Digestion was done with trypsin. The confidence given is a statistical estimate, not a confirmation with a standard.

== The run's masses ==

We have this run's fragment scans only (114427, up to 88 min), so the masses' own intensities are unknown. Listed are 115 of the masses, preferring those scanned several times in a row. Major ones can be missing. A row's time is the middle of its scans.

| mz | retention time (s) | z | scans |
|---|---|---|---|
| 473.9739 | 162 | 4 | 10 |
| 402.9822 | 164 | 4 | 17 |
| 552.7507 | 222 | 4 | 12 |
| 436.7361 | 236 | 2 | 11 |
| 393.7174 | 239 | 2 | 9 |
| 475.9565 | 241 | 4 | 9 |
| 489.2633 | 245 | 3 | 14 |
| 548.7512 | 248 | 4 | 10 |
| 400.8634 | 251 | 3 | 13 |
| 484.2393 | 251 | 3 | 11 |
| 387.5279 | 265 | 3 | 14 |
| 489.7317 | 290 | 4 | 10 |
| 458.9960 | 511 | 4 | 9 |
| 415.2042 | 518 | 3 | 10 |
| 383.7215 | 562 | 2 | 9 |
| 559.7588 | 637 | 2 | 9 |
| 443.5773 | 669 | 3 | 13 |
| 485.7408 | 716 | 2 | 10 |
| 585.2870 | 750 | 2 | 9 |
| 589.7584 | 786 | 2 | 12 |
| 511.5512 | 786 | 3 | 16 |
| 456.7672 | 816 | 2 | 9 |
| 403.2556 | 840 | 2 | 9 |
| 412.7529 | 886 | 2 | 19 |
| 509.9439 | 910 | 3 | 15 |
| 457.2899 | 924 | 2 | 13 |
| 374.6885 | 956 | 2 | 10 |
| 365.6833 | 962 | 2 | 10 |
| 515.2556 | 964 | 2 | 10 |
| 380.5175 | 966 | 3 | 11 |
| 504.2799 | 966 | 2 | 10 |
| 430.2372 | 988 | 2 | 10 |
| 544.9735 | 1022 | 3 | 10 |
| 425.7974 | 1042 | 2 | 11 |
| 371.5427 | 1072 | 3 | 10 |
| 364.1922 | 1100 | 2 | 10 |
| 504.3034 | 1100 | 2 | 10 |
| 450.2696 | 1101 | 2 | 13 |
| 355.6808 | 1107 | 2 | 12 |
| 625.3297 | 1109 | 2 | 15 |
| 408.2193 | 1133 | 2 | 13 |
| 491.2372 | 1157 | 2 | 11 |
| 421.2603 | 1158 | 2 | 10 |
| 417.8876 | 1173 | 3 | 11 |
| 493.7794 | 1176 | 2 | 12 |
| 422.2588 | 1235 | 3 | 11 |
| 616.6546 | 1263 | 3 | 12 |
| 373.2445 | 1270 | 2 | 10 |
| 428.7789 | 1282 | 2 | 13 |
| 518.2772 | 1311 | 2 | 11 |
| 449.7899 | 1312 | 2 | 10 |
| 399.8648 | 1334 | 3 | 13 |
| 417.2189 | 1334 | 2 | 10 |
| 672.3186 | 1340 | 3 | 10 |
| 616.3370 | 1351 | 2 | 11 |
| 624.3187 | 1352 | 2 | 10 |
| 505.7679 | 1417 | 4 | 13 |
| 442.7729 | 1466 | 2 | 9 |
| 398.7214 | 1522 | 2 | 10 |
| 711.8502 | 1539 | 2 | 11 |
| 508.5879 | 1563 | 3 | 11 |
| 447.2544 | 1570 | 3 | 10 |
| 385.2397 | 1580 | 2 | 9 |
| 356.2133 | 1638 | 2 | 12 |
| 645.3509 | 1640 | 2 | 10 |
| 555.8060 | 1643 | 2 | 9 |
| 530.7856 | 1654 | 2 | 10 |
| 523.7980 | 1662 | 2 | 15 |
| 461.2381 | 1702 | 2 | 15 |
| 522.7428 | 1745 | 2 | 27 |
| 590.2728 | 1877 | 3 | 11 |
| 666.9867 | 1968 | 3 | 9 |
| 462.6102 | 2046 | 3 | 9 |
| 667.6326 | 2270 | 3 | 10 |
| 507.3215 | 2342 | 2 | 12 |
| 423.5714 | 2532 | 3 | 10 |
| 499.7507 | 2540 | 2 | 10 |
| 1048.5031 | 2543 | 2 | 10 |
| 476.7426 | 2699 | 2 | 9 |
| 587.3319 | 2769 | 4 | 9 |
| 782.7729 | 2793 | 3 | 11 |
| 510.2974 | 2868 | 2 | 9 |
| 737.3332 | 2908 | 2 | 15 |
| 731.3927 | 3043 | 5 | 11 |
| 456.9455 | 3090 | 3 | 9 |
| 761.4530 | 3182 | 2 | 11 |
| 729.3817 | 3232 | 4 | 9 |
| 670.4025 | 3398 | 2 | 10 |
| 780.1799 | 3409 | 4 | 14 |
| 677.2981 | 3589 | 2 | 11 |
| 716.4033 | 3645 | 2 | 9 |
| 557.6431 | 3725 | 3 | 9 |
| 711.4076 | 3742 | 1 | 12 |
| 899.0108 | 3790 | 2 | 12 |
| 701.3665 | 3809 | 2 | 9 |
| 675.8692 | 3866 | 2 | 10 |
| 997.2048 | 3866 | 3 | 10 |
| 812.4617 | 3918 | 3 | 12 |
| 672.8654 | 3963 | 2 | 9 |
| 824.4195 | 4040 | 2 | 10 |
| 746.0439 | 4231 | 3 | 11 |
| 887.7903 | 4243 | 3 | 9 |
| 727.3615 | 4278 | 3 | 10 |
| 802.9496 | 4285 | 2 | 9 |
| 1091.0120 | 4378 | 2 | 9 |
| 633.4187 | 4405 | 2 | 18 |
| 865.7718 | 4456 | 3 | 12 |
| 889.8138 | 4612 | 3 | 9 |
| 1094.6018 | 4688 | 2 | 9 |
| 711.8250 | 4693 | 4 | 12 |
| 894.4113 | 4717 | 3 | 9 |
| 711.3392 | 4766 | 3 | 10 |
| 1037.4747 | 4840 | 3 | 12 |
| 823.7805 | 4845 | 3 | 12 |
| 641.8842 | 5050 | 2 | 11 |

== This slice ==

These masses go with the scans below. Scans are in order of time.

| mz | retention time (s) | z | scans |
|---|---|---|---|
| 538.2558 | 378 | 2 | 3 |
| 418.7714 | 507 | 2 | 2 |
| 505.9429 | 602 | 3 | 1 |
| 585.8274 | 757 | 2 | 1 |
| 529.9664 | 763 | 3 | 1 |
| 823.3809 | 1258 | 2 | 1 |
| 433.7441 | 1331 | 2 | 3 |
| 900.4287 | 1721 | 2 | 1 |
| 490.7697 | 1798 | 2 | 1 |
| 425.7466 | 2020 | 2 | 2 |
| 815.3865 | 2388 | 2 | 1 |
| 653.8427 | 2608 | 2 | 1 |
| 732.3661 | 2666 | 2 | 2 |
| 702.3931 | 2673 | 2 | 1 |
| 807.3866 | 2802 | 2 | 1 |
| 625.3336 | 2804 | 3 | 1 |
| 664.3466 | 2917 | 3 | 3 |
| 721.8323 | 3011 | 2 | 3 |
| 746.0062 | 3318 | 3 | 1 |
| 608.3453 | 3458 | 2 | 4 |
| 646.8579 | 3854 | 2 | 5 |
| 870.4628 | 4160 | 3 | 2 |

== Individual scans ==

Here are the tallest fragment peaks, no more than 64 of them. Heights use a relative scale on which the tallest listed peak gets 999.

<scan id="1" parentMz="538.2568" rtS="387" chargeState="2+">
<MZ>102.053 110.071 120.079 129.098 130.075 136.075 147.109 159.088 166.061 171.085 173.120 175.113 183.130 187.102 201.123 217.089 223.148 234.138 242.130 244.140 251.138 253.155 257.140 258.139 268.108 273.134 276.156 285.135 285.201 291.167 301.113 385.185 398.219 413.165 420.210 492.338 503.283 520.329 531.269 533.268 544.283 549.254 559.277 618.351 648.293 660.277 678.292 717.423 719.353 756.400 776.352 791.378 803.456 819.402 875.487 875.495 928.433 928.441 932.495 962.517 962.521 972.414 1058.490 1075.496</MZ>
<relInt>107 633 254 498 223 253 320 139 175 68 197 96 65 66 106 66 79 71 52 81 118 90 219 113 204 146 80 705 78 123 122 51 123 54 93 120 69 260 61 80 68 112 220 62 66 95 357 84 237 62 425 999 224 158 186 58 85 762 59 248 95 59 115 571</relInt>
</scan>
ID: FHIEEEGSK
Match confidence: 99%
Peak labels: 110.071 is imm(H), 120.079 is imm(F), 257.140 is a2, 285.135 is b2, 291.167 is y3, 398.219 is b3, 420.210 is y4, 549.254 is y5, 660.277 is y6-H2O, 678.292 is y6, 791.378 is y7, 928.433 is y8

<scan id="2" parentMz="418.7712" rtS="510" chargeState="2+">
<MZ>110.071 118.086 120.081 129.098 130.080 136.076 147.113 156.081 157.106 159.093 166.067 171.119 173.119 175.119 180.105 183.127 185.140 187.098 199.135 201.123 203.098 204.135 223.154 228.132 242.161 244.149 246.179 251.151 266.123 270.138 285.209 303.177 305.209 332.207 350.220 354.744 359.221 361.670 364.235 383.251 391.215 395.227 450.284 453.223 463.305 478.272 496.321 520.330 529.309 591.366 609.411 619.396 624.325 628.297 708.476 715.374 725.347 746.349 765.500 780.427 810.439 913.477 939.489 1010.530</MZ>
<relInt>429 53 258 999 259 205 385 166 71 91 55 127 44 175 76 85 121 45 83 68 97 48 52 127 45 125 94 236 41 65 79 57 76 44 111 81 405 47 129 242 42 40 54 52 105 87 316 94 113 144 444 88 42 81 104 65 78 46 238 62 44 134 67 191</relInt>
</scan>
ID: AGVIHLVK
Match confidence: 99%
Peak labels: 110.071 is imm(H), 147.113 is y1, 228.132 is b3, 246.179 is y2, 305.209 is y5^2+, 350.220 is internal VIH, 354.744 is y6^2+, 364.235 is internal IHL, 383.251 is y7^2+, 450.284 is a5, 463.305 is internal VIHL, 478.272 is b5, 496.321 is y4, 591.366 is b6, 609.411 is y5, 708.476 is y6, 765.500 is y7

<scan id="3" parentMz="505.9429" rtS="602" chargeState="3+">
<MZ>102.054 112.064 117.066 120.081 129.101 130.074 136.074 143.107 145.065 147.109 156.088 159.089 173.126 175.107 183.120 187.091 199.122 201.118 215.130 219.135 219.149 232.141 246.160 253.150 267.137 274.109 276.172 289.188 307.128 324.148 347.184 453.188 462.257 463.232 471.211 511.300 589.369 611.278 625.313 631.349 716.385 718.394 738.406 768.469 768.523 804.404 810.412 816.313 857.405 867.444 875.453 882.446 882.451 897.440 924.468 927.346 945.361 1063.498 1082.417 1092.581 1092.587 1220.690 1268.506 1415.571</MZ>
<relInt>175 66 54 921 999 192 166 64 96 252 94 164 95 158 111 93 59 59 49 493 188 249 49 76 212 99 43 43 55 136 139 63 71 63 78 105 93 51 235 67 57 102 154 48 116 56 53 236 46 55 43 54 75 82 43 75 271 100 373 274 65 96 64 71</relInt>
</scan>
ID: FFKPLNHVQDAAK at M+1
Match confidence: 75%
Other candidates: something unlisted - 25%
Peak labels: 120.081 is imm(F), 289.188 is y3, 631.349 is y6, 867.444 is b7-NH3, 882.446 is y8, 1092.581 is y10, 1220.690 is y11

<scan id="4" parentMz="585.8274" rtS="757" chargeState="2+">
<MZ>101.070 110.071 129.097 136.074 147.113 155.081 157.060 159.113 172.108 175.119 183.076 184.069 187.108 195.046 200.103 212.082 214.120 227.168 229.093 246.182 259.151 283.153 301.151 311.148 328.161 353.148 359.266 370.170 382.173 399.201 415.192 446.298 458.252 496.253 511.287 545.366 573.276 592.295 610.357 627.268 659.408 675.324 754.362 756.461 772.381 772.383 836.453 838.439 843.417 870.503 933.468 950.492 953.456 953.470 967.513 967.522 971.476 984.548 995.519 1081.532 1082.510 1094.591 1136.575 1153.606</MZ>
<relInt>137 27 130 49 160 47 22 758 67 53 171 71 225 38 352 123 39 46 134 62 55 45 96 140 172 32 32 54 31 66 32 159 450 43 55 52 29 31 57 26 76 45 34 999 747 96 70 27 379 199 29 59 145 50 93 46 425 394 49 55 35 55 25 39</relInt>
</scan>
ID: SVNNPNVSLVK
Match confidence: 99%
Peak labels: 147.113 is y1, 159.113 is a2, 187.108 is b2, 246.182 is y2, 301.151 is b3, 328.161 is internal VNN, 359.266 is y3, 415.192 is b4, 446.298 is y4, 511.287 is internal PNVSL, 545.366 is y5, 610.357 is internal PNVSLV, 659.408 is y6, 756.461 is y7, 870.503 is y8, 967.522 is y9-NH3, 984.548 is y9

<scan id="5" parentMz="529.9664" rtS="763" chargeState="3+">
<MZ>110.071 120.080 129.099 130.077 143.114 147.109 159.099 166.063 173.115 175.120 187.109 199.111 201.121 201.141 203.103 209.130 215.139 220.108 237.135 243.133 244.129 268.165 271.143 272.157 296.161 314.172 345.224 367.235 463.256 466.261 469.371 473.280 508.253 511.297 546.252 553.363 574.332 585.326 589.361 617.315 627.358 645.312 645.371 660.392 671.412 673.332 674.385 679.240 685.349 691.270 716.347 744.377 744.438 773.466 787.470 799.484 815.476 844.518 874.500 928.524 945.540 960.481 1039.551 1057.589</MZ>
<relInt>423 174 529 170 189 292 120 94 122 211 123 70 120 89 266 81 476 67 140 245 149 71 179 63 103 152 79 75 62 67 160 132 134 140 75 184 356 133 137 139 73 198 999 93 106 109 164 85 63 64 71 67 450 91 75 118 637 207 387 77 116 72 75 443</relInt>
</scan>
ID: VHAAEHVAIVEATIK
Match confidence: 90%
Peak labels: 110.071 is imm(H), 237.135 is b2, 272.157 is y5-H2O^2+, 508.253 is b5, 617.315 is a6, 645.312 is b6, 660.392 is y6, 744.377 is b7, 773.466 is y7, 844.518 is y8
Probably co-isolated: ELAVATQAVR [z=2] - 175.120 is y1, 243.133 is b2, 314.172 is b3, 345.224 is y3, 473.280 is y4, 574.332 is y5, 585.326 is b6, 645.371 is y6, 744.438 is y7, 815.476 is y8

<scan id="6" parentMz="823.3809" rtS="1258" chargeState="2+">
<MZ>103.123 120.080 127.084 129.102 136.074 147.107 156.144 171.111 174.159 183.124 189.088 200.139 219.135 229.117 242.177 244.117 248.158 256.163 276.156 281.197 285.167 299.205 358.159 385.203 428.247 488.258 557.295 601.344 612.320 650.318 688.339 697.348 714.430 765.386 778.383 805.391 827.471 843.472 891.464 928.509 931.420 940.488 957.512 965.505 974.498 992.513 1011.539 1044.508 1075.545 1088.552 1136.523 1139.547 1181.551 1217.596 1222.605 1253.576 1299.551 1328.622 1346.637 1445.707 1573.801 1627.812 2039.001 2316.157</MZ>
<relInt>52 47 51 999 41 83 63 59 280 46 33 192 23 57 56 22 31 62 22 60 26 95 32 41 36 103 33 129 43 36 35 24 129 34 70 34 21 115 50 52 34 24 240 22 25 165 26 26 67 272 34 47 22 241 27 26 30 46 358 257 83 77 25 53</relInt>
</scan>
ID: STGNFM[+15.9949]TLQQM[+15.9949]VEK
Match confidence: 90%
Peak labels: 120.080 is imm(F), 129.102 is y1-H2O, 189.088 is b2, 276.156 is y2, 650.318 is y5, 778.383 is y6, 827.471 is y7-CH4SO, 891.464 is y7, 928.509 is y8-CH4SO, 974.498 is y8-H2O, 992.513 is y8, 1075.545 is y9-CH4SO, 1139.547 is y9

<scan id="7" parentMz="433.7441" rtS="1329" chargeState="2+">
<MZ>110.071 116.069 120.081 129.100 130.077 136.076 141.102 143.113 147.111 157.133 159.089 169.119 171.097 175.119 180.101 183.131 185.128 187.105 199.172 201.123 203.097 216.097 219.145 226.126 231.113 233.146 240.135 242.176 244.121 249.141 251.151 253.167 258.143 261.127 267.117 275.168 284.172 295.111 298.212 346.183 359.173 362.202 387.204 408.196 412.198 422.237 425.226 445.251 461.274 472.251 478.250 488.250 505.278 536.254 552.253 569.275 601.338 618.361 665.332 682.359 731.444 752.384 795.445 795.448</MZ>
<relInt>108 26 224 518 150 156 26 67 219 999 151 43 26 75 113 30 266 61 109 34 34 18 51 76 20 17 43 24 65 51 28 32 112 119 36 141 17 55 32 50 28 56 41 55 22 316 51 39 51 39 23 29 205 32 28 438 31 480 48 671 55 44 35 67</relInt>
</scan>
ID: ALIM[+15.9949]FQK
Match confidence: 99%
Peak labels: 120.081 is imm(F), 147.111 is y1, 157.133 is a2, 185.128 is b2, 258.143 is y2-NH3, 261.127 is internal IM[+15.9949], 267.117 is internal M[+15.9949]F-CO, 275.168 is y2, 295.111 is internal M[+15.9949]F, 298.212 is b3, 408.196 is internal IM[+15.9949]F, 422.237 is y3, 425.226 is parent-NH3^2+, 445.251 is b4, 505.278 is y4-CH4SO, 536.254 is internal IM[+15.9949]FQ, 552.253 is y4-NH3, 569.275 is y4, 618.361 is y5-CH4SO, 665.332 is y5-NH3, 682.359 is y5, 731.444 is y6-CH4SO, 795.445 is y6

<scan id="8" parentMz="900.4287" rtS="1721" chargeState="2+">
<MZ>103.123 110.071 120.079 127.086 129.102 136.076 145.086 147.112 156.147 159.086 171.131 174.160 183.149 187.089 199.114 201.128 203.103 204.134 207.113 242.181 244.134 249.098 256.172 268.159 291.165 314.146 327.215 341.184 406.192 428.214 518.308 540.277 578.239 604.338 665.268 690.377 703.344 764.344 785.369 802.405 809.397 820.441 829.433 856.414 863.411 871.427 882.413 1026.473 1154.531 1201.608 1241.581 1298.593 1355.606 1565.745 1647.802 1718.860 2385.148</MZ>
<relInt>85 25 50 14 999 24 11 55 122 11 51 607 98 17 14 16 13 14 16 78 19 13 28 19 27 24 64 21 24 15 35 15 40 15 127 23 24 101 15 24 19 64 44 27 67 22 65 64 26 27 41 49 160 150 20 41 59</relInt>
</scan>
ID: FSPIGGSQYVVSGDDSGK
Match confidence: 99%
Peak labels: 120.079 is imm(F), 129.102 is y1-H2O, 136.076 is imm(Y), 147.112 is y1, 204.134 is y2, 207.113 is a2, 291.165 is y3, 314.146 is b3-H2O, 406.192 is y4, 540.277 is internal PIGGSQ, 578.239 is y6, 665.268 is y7, 764.344 is y8, 863.411 is y9, 1026.473 is y10, 1154.531 is y11, 1241.581 is y12, 1298.593 is y13, 1355.606 is y14, 1565.745 is y16

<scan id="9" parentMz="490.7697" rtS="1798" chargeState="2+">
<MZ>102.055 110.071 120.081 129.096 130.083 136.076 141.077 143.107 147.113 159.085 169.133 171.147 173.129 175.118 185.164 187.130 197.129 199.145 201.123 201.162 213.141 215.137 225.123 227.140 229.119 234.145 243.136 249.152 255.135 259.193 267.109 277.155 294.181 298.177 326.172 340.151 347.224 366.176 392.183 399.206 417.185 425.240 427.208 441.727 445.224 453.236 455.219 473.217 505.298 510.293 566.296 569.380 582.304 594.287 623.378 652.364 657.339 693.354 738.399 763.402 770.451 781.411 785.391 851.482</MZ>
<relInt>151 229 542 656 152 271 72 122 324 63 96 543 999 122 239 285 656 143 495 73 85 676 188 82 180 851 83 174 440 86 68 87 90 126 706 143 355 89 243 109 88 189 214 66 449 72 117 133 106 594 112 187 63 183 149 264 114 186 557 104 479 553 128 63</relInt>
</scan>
ID: ELDIYISK
Match confidence: 99%
Peak labels: 102.055 is a1, 136.076 is imm(Y), 147.113 is y1, 215.137 is a2, 225.123 is b2-H2O, 234.145 is y2, 243.136 is b2, 340.151 is b3-H2O, 347.224 is y3, 392.183 is internal DIY, 453.236 is b4-H2O, 510.293 is y4, 623.378 is y5, 738.399 is y6, 851.482 is y7

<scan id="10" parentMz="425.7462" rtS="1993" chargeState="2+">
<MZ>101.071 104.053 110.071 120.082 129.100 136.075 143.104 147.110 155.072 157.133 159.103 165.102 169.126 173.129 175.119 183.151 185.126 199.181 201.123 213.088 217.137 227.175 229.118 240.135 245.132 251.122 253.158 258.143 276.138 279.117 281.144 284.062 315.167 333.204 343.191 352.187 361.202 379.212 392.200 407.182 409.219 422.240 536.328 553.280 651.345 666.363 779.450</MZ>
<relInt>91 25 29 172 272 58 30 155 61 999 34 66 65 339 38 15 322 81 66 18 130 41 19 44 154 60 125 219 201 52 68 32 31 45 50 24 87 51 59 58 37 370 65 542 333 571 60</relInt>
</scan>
Against scan 7, the neutral mass is about 16.00 Da lighter. Recurring here: that scan's b2, y1 and y3. Moved by the same mass: that scan's y4 to 553.280, y5 to 666.363, y6 to 779.450.
ID: ALIMFQK
Match confidence: 98%
Peak labels: 101.071 is imm(Q), 104.053 is imm(M), 120.082 is imm(F), 147.110 is y1, 157.133 is a2, 185.126 is b2, 199.181 is internal LI-CO, 217.137 is internal IM-CO, 227.175 is internal LI, 245.132 is internal IM, 251.122 is internal MF-CO, 258.143 is y2-NH3, 279.117 is internal MF, 392.200 is internal IMF, 422.240 is y3, 553.280 is y4, 666.363 is y5, 779.450 is y6

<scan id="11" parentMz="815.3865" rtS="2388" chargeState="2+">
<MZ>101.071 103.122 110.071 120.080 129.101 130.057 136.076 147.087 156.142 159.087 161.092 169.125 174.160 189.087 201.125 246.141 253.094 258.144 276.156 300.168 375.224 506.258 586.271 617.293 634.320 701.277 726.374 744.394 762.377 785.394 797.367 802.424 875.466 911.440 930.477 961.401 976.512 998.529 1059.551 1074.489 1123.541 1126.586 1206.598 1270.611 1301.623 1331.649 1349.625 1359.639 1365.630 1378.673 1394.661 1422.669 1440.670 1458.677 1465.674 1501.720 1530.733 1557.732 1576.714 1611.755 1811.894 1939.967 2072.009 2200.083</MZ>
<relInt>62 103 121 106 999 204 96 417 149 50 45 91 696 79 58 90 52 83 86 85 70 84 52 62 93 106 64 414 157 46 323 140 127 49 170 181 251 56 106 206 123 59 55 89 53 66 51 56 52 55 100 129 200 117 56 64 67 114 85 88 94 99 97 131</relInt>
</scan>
Relative to scan 6, this peptide measures about 15.99 Da lighter. Shared peaks include that scan's b2 and y2. Shifted by that mass: scan 6's y5 to 634.320, y6 to 762.377, y7 to 875.466, y8 to 976.512, y9 to 1123.541.
ID: STGNFM[+15.9949]TLQQMVEK
Match confidence: 99%
Peak labels: 101.071 is imm(Q), 120.080 is imm(F), 129.101 is y1-H2O, 161.092 is a2, 189.087 is b2, 258.144 is y2-H2O, 276.156 is y2, 375.224 is y3, 506.258 is y4, 617.293 is y5-NH3, 634.320 is y5, 762.377 is y6, 875.466 is y7, 976.512 is y8, 1059.551 is y9-CH4SO, 1123.541 is y9, 1270.611 is y10

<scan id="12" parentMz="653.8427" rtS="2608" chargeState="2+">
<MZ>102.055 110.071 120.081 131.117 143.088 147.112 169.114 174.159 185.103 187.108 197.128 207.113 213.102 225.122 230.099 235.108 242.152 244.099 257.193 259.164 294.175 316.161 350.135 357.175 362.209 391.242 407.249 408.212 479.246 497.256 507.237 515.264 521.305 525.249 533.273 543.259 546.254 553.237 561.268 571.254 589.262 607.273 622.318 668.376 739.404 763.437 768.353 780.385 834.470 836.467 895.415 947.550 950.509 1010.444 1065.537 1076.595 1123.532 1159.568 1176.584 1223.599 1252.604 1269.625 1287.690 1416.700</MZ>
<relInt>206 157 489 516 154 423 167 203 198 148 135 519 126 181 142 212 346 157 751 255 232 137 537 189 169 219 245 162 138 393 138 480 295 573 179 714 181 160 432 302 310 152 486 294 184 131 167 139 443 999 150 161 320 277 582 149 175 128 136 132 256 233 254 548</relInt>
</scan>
ID: LQDNPAFLNFK
Match confidence: 99%
Peak labels: 120.081 is imm(F), 147.112 is y1, 225.122 is b2-NH3, 242.152 is b2, 294.175 is y2, 357.175 is b3, 521.305 is y4, 533.273 is y9^2+, 668.376 is y5, 739.404 is y6, 768.353 is b7-H2O, 836.467 is y7, 950.509 is y8, 1065.537 is y9, 1176.584 is y10-NH3
Probably co-isolated: SFDVPPPVIDDASPYSQK [z=3] - 235.108 is b2, 350.135 is b3, 546.254 is b5, 622.318 is y5, 780.385 is y7, 895.415 is y8, 1010.444 is y9, 1123.532 is y10, 1416.700 is y13

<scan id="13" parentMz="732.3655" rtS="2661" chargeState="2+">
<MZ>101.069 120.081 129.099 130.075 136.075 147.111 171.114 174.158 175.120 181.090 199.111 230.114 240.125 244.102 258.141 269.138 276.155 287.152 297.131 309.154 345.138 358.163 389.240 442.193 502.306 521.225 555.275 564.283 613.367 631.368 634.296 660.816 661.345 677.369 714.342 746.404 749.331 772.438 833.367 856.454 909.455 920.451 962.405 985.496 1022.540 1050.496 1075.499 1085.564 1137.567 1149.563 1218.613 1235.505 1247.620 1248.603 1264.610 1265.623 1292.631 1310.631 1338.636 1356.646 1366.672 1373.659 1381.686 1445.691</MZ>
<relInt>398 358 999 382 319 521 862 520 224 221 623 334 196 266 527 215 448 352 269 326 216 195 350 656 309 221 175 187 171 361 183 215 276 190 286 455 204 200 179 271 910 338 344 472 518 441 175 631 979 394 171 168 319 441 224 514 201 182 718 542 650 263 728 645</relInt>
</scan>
ID: PTQDLYDELIEK
Match confidence: 99%
Peak labels: 136.075 is imm(Y), 147.111 is y1, 171.114 is a2, 199.111 is b2, 230.114 is internal TQ, 258.141 is y2-H2O, 276.155 is y2, 309.154 is b3-H2O, 345.138 is internal TQD, 358.163 is internal DEL, 389.240 is y3, 442.193 is b4, 521.225 is internal LYDE, 555.275 is b5, 631.368 is y5, 833.367 is b7, 909.455 is y7, 962.405 is b8, 1022.540 is y8, 1075.499 is b9, 1137.567 is y9, 1247.620 is y10-H2O, 1248.603 is y10-NH3, 1265.623 is y10, 1366.672 is y11

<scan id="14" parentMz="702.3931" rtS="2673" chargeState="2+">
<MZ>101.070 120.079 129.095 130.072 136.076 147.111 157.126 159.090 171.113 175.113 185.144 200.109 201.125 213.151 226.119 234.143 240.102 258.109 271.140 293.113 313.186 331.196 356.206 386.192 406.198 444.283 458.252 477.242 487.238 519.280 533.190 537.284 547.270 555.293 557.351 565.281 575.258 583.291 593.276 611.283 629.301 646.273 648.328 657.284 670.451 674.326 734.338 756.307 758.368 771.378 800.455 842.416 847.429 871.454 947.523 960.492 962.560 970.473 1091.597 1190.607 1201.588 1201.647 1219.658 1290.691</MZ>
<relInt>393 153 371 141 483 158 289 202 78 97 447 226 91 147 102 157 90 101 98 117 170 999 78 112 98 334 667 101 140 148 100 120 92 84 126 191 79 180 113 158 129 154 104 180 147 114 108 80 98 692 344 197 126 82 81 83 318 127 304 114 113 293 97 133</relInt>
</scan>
ID: IAQEYELLLPSK
Match confidence: 99%
Peak labels: 101.070 is imm(Q), 136.076 is imm(Y), 147.111 is y1, 234.143 is y2, 313.186 is b3, 331.196 is y3, 406.198 is internal YEL, 444.283 is y4, 519.280 is internal YELL, 670.451 is y6, 734.338 is b6, 847.429 is b7, 960.492 is b8, 962.560 is y8, 1091.597 is y9, 1201.647 is y10-H2O, 1219.658 is y10, 1290.691 is y11

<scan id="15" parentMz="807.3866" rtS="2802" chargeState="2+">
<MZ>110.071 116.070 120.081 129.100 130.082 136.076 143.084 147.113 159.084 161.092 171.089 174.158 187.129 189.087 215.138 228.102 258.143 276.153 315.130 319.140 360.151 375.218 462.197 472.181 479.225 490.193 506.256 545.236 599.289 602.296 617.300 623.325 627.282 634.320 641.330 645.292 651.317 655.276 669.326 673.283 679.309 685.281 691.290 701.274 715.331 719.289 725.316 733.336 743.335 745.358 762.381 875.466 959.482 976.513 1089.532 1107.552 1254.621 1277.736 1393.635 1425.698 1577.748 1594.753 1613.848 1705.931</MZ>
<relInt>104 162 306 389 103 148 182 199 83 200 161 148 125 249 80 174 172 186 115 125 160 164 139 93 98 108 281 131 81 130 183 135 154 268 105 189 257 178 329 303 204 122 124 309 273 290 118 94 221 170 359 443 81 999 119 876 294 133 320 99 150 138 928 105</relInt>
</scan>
Compared with scan 11, the neutral mass is about 16.00 Da lighter. The peaks in common include that scan's b2, y2, y5, y6, y7 and y8. Moved by the same mass: that scan's y9 to 1107.552, y10 to 1254.621.
ID: STGNFMTLQQMVEK
Match confidence: 99%
Peak labels: 120.081 is imm(F), 129.100 is y1-H2O, 147.113 is y1, 161.092 is a2, 189.087 is b2, 215.138 is internal TL, 258.143 is y2-H2O, 276.153 is y2, 319.140 is internal GNF, 360.151 is b4, 490.193 is b5-NH3, 617.300 is y5-NH3, 634.320 is y5, 745.358 is y6-NH3, 762.381 is y6, 875.466 is y7, 959.482 is y8-NH3, 976.513 is y8, 1089.532 is y9-H2O, 1107.552 is y9, 1254.621 is y10, 1425.698 is y12

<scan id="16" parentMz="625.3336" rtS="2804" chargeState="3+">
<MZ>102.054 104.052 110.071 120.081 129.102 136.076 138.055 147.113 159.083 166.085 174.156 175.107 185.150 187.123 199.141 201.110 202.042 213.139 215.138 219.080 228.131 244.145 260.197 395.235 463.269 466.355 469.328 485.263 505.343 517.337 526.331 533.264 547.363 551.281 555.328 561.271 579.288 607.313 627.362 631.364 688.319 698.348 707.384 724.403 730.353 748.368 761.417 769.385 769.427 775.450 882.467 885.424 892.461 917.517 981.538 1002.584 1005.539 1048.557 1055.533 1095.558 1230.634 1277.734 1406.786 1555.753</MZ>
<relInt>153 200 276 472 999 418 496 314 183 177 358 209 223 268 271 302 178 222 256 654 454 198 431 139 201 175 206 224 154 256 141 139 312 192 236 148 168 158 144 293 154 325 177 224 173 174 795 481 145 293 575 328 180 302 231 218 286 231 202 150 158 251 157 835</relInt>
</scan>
ID: RIDPTDALVMPIGSPYK at M+1
Match confidence: 90%
Peak labels: 104.052 is imm(M), 129.102 is y1-H2O, 136.076 is imm(Y), 147.113 is y1, 533.264 is y5-H2O, 551.281 is y5, 698.348 is b6, 761.417 is y7, 769.385 is b7, 882.467 is b8, 892.461 is y8, 981.538 is b9, 1095.558 is b10-NH3

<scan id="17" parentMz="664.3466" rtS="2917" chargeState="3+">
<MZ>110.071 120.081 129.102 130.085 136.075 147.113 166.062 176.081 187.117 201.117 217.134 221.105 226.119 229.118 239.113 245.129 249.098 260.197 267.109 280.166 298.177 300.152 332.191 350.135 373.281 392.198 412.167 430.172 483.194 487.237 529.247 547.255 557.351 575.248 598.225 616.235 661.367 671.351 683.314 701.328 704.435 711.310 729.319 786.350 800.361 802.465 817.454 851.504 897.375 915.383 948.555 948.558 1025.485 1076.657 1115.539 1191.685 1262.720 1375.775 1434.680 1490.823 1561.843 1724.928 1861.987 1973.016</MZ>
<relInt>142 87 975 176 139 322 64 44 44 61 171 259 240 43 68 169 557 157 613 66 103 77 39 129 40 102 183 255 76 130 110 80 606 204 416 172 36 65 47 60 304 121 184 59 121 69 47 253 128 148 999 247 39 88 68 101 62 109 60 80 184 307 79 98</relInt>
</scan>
ID: EHYADLADKPFFPSLLK
Match confidence: 99%
Peak labels: 110.071 is imm(H), 120.081 is imm(F), 129.102 is y1-H2O, 130.085 is y1-NH3, 136.075 is imm(Y), 147.113 is y1, 217.134 is internal PF-CO, 229.118 is internal DL, 239.113 is a2, 245.129 is internal PF, 249.098 is b2-H2O, 260.197 is y2, 267.109 is b2, 280.166 is internal PSL-H2O, 298.177 is internal PSL, 350.135 is internal YAD, 373.281 is y3, 392.198 is internal PFF, 412.167 is b3-H2O, 430.172 is b3, 483.194 is b4-H2O, 598.225 is b5-H2O, 616.235 is b5, 701.328 is a6, 704.435 is y6, 711.310 is b6-H2O, 729.319 is b6, 800.361 is b7, 851.504 is y7, 897.375 is b8-H2O, 915.383 is b8, 948.555 is y8, 1076.657 is y9, 1191.685 is y10, 1262.720 is y11, 1434.680 is b12, 1490.823 is y13, 1724.928 is y15, 1861.987 is y16

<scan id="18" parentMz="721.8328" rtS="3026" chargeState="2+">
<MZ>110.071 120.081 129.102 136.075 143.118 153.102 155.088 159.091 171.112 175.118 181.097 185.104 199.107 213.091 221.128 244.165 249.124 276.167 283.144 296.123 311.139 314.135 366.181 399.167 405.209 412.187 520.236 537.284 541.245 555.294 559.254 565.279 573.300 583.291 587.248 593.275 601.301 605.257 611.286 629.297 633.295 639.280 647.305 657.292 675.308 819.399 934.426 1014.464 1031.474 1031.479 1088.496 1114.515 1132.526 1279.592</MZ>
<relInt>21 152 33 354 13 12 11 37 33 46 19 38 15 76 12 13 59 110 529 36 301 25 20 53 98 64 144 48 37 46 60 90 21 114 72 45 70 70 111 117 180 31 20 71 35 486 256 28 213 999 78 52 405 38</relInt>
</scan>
ID: YFTPDWLDETR
Match confidence: 99%
Peak labels: 120.081 is imm(F), 136.075 is imm(Y), 159.091 is imm(W), 171.112 is internal TP-CO, 175.118 is y1, 181.097 is internal TP-H2O, 199.107 is internal TP, 221.128 is internal FT-CO, 249.124 is internal FT, 276.167 is y2, 283.144 is a2, 296.123 is internal TPD-H2O, 311.139 is b2, 314.135 is internal TPD, 399.167 is internal PDW, 405.209 is y3, 412.187 is b3, 520.236 is y4, 819.399 is y6, 934.426 is y7, 1031.479 is y8, 1114.515 is y9-H2O, 1132.526 is y9, 1279.592 is y10

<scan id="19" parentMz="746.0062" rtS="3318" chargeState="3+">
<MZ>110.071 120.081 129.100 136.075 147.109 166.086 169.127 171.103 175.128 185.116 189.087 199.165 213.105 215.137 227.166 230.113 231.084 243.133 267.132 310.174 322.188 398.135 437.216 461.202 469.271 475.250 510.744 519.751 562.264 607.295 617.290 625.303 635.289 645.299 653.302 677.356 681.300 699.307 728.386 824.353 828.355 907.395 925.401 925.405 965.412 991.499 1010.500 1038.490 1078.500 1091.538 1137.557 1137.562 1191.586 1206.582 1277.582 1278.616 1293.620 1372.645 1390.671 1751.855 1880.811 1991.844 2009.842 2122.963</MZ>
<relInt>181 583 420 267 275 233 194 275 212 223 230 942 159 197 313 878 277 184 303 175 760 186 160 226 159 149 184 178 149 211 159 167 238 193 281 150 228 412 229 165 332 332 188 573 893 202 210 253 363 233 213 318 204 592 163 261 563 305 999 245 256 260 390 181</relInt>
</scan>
ID: ILEEDDDQSLIHEFDDFR
Match confidence: 99%
Peak labels: 110.071 is imm(H), 120.081 is imm(F), 322.188 is y2, 437.216 is y3, 681.300 is y5-H2O, 699.307 is y5, 828.355 is y6, 965.412 is y7, 1078.500 is y8, 1191.586 is y9, 1278.616 is y10, 1880.811 is y15, 1991.844 is y16-H2O, 2009.842 is y16

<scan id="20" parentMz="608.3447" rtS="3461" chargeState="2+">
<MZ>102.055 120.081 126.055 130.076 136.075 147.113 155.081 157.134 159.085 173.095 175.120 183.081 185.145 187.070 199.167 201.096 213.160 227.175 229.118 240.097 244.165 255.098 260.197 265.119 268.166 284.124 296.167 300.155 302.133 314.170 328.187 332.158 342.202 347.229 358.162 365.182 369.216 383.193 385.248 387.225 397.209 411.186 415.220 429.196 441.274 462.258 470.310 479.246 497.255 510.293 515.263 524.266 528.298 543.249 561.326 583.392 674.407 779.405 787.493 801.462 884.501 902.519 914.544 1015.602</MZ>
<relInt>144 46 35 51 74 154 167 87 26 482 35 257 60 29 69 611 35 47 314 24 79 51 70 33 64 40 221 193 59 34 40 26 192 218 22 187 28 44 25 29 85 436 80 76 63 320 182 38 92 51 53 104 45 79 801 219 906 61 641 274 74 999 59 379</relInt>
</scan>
ID: EALDLIVDSIK
Match confidence: 99%
Peak labels: 102.055 is a1, 147.113 is y1, 213.160 is internal IV, 227.175 is internal LI, 229.118 is internal LD, 260.197 is y2, 284.124 is internal VDS-H2O, 300.155 is internal ALD, 302.133 is internal VDS, 314.170 is b3, 328.187 is internal IVD, 342.202 is internal LDL, 347.229 is y3, 385.248 is y7-H2O^2+, 411.186 is b4-H2O, 415.220 is internal IVDS, 429.196 is b4, 441.274 is internal DLIV, 462.258 is y4, 524.266 is b5-H2O, 561.326 is y5, 674.407 is y6, 787.493 is y7, 884.501 is y8-H2O, 902.519 is y8, 1015.602 is y9

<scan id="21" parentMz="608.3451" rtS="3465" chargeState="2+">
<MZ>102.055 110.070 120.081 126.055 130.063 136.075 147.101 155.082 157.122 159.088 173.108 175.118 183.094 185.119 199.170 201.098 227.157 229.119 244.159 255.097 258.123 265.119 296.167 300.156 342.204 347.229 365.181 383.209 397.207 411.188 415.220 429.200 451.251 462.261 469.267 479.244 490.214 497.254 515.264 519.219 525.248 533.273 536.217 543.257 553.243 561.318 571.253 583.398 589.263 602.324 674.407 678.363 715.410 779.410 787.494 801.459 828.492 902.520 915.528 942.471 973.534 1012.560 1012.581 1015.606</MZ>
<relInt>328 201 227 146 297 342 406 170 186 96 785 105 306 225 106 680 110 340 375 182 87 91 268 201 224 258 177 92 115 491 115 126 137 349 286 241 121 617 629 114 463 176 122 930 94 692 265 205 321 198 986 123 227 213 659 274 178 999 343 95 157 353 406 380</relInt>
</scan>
Same precursor as scan 20 and at about the same time. The peaks in common include that scan's b4, y3, y4, y5, y6, y7, y8 and y9.
ID: EALDLIVDSIK
Match confidence: 99%
Peak labels: 102.055 is a1, 300.156 is internal ALD, 342.204 is internal LDL, 347.229 is y3, 411.188 is b4-H2O, 415.220 is internal IVDS, 429.200 is b4, 462.261 is y4, 561.318 is y5, 674.407 is y6, 787.494 is y7, 902.520 is y8, 1015.606 is y9

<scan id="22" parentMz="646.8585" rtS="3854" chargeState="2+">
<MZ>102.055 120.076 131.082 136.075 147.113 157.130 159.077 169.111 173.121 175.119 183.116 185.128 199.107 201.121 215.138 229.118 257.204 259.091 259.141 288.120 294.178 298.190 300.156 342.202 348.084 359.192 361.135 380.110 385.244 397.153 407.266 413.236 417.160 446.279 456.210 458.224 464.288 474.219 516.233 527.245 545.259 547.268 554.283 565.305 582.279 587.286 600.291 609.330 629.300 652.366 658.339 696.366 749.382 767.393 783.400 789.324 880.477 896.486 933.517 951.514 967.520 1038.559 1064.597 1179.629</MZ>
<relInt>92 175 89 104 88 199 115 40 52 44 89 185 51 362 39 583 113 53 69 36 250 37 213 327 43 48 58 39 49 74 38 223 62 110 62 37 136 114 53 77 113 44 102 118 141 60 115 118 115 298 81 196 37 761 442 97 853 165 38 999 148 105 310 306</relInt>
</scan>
ID: IDIAIDSTGIFK
Match confidence: 99%
Peak labels: 131.082 is internal TG-CO, 147.113 is y1, 159.077 is internal TG, 185.128 is internal IA, 201.121 is a2, 229.118 is b2, 294.178 is y2, 300.156 is internal DIA, 342.202 is b3, 359.192 is internal STGI, 361.135 is internal DSTG, 385.244 is a4, 407.266 is y3, 413.236 is b4, 446.279 is y4-H2O, 464.288 is y4, 652.366 is y6, 749.382 is y7-H2O, 767.393 is y7, 880.477 is y8, 951.514 is y9, 1064.597 is y10, 1179.629 is y11

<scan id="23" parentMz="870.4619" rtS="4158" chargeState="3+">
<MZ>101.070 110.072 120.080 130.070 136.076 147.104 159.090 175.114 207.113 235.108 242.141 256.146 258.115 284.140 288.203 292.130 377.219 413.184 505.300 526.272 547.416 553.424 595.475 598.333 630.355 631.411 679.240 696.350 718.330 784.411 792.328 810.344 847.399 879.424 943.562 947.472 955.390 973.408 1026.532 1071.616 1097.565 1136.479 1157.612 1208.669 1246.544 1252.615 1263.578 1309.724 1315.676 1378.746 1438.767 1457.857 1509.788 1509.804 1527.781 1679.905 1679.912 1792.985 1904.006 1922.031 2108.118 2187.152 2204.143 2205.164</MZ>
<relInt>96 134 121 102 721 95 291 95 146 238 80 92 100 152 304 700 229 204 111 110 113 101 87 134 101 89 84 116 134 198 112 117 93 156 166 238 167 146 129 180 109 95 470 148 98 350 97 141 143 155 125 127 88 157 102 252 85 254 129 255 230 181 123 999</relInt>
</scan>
ID: YAGLPWELGLAETHQTLVLNDLR
Match confidence: 99%
Peak labels: 101.070 is imm(Q), 110.072 is imm(H), 136.076 is imm(Y), 159.090 is imm(W), 207.113 is a2, 235.108 is b2, 256.146 is internal PW-CO, 284.140 is internal PW, 288.203 is y2, 292.130 is b3, 413.184 is internal PWE, 630.355 is y5, 943.562 is y8, 1071.616 is y9, 1208.669 is y10, 1309.724 is y11, 1438.767 is y12, 1509.804 is y13, 1679.905 is y15, 1792.985 is y16, 1922.031 is y17, 2108.118 is y18, 2187.152 is y19-H2O, 2205.164 is y19

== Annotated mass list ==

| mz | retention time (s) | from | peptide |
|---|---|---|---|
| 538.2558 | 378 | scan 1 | FHIEEEGSK |
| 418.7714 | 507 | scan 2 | AGVIHLVK |
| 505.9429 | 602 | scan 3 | FFKPLNHVQDAAK at M+1 (uncertain) |
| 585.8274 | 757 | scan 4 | SVNNPNVSLVK |
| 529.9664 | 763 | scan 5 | VHAAEHVAIVEATIK |
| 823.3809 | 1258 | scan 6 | STGNFM[+15.9949]TLQQM[+15.9949]VEK |
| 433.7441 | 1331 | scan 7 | ALIM[+15.9949]FQK |
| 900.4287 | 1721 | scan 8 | FSPIGGSQYVVSGDDSGK |
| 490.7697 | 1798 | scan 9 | ELDIYISK |
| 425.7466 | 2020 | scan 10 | ALIMFQK |
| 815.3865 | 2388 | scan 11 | STGNFM[+15.9949]TLQQMVEK |
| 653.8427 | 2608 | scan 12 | LQDNPAFLNFK |
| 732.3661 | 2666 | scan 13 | PTQDLYDELIEK |
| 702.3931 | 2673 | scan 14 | IAQEYELLLPSK |
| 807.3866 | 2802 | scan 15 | STGNFMTLQQMVEK |
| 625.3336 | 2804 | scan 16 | RIDPTDALVMPIGSPYK at M+1 |
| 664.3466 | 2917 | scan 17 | EHYADLADKPFFPSLLK |
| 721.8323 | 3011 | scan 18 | YFTPDWLDETR |
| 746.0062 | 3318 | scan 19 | ILEEDDDQSLIHEFDDFR |
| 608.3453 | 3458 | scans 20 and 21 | EALDLIVDSIK |
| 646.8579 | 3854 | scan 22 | IDIAIDSTGIFK |
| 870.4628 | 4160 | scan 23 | YAGLPWELGLAETHQTLVLNDLR |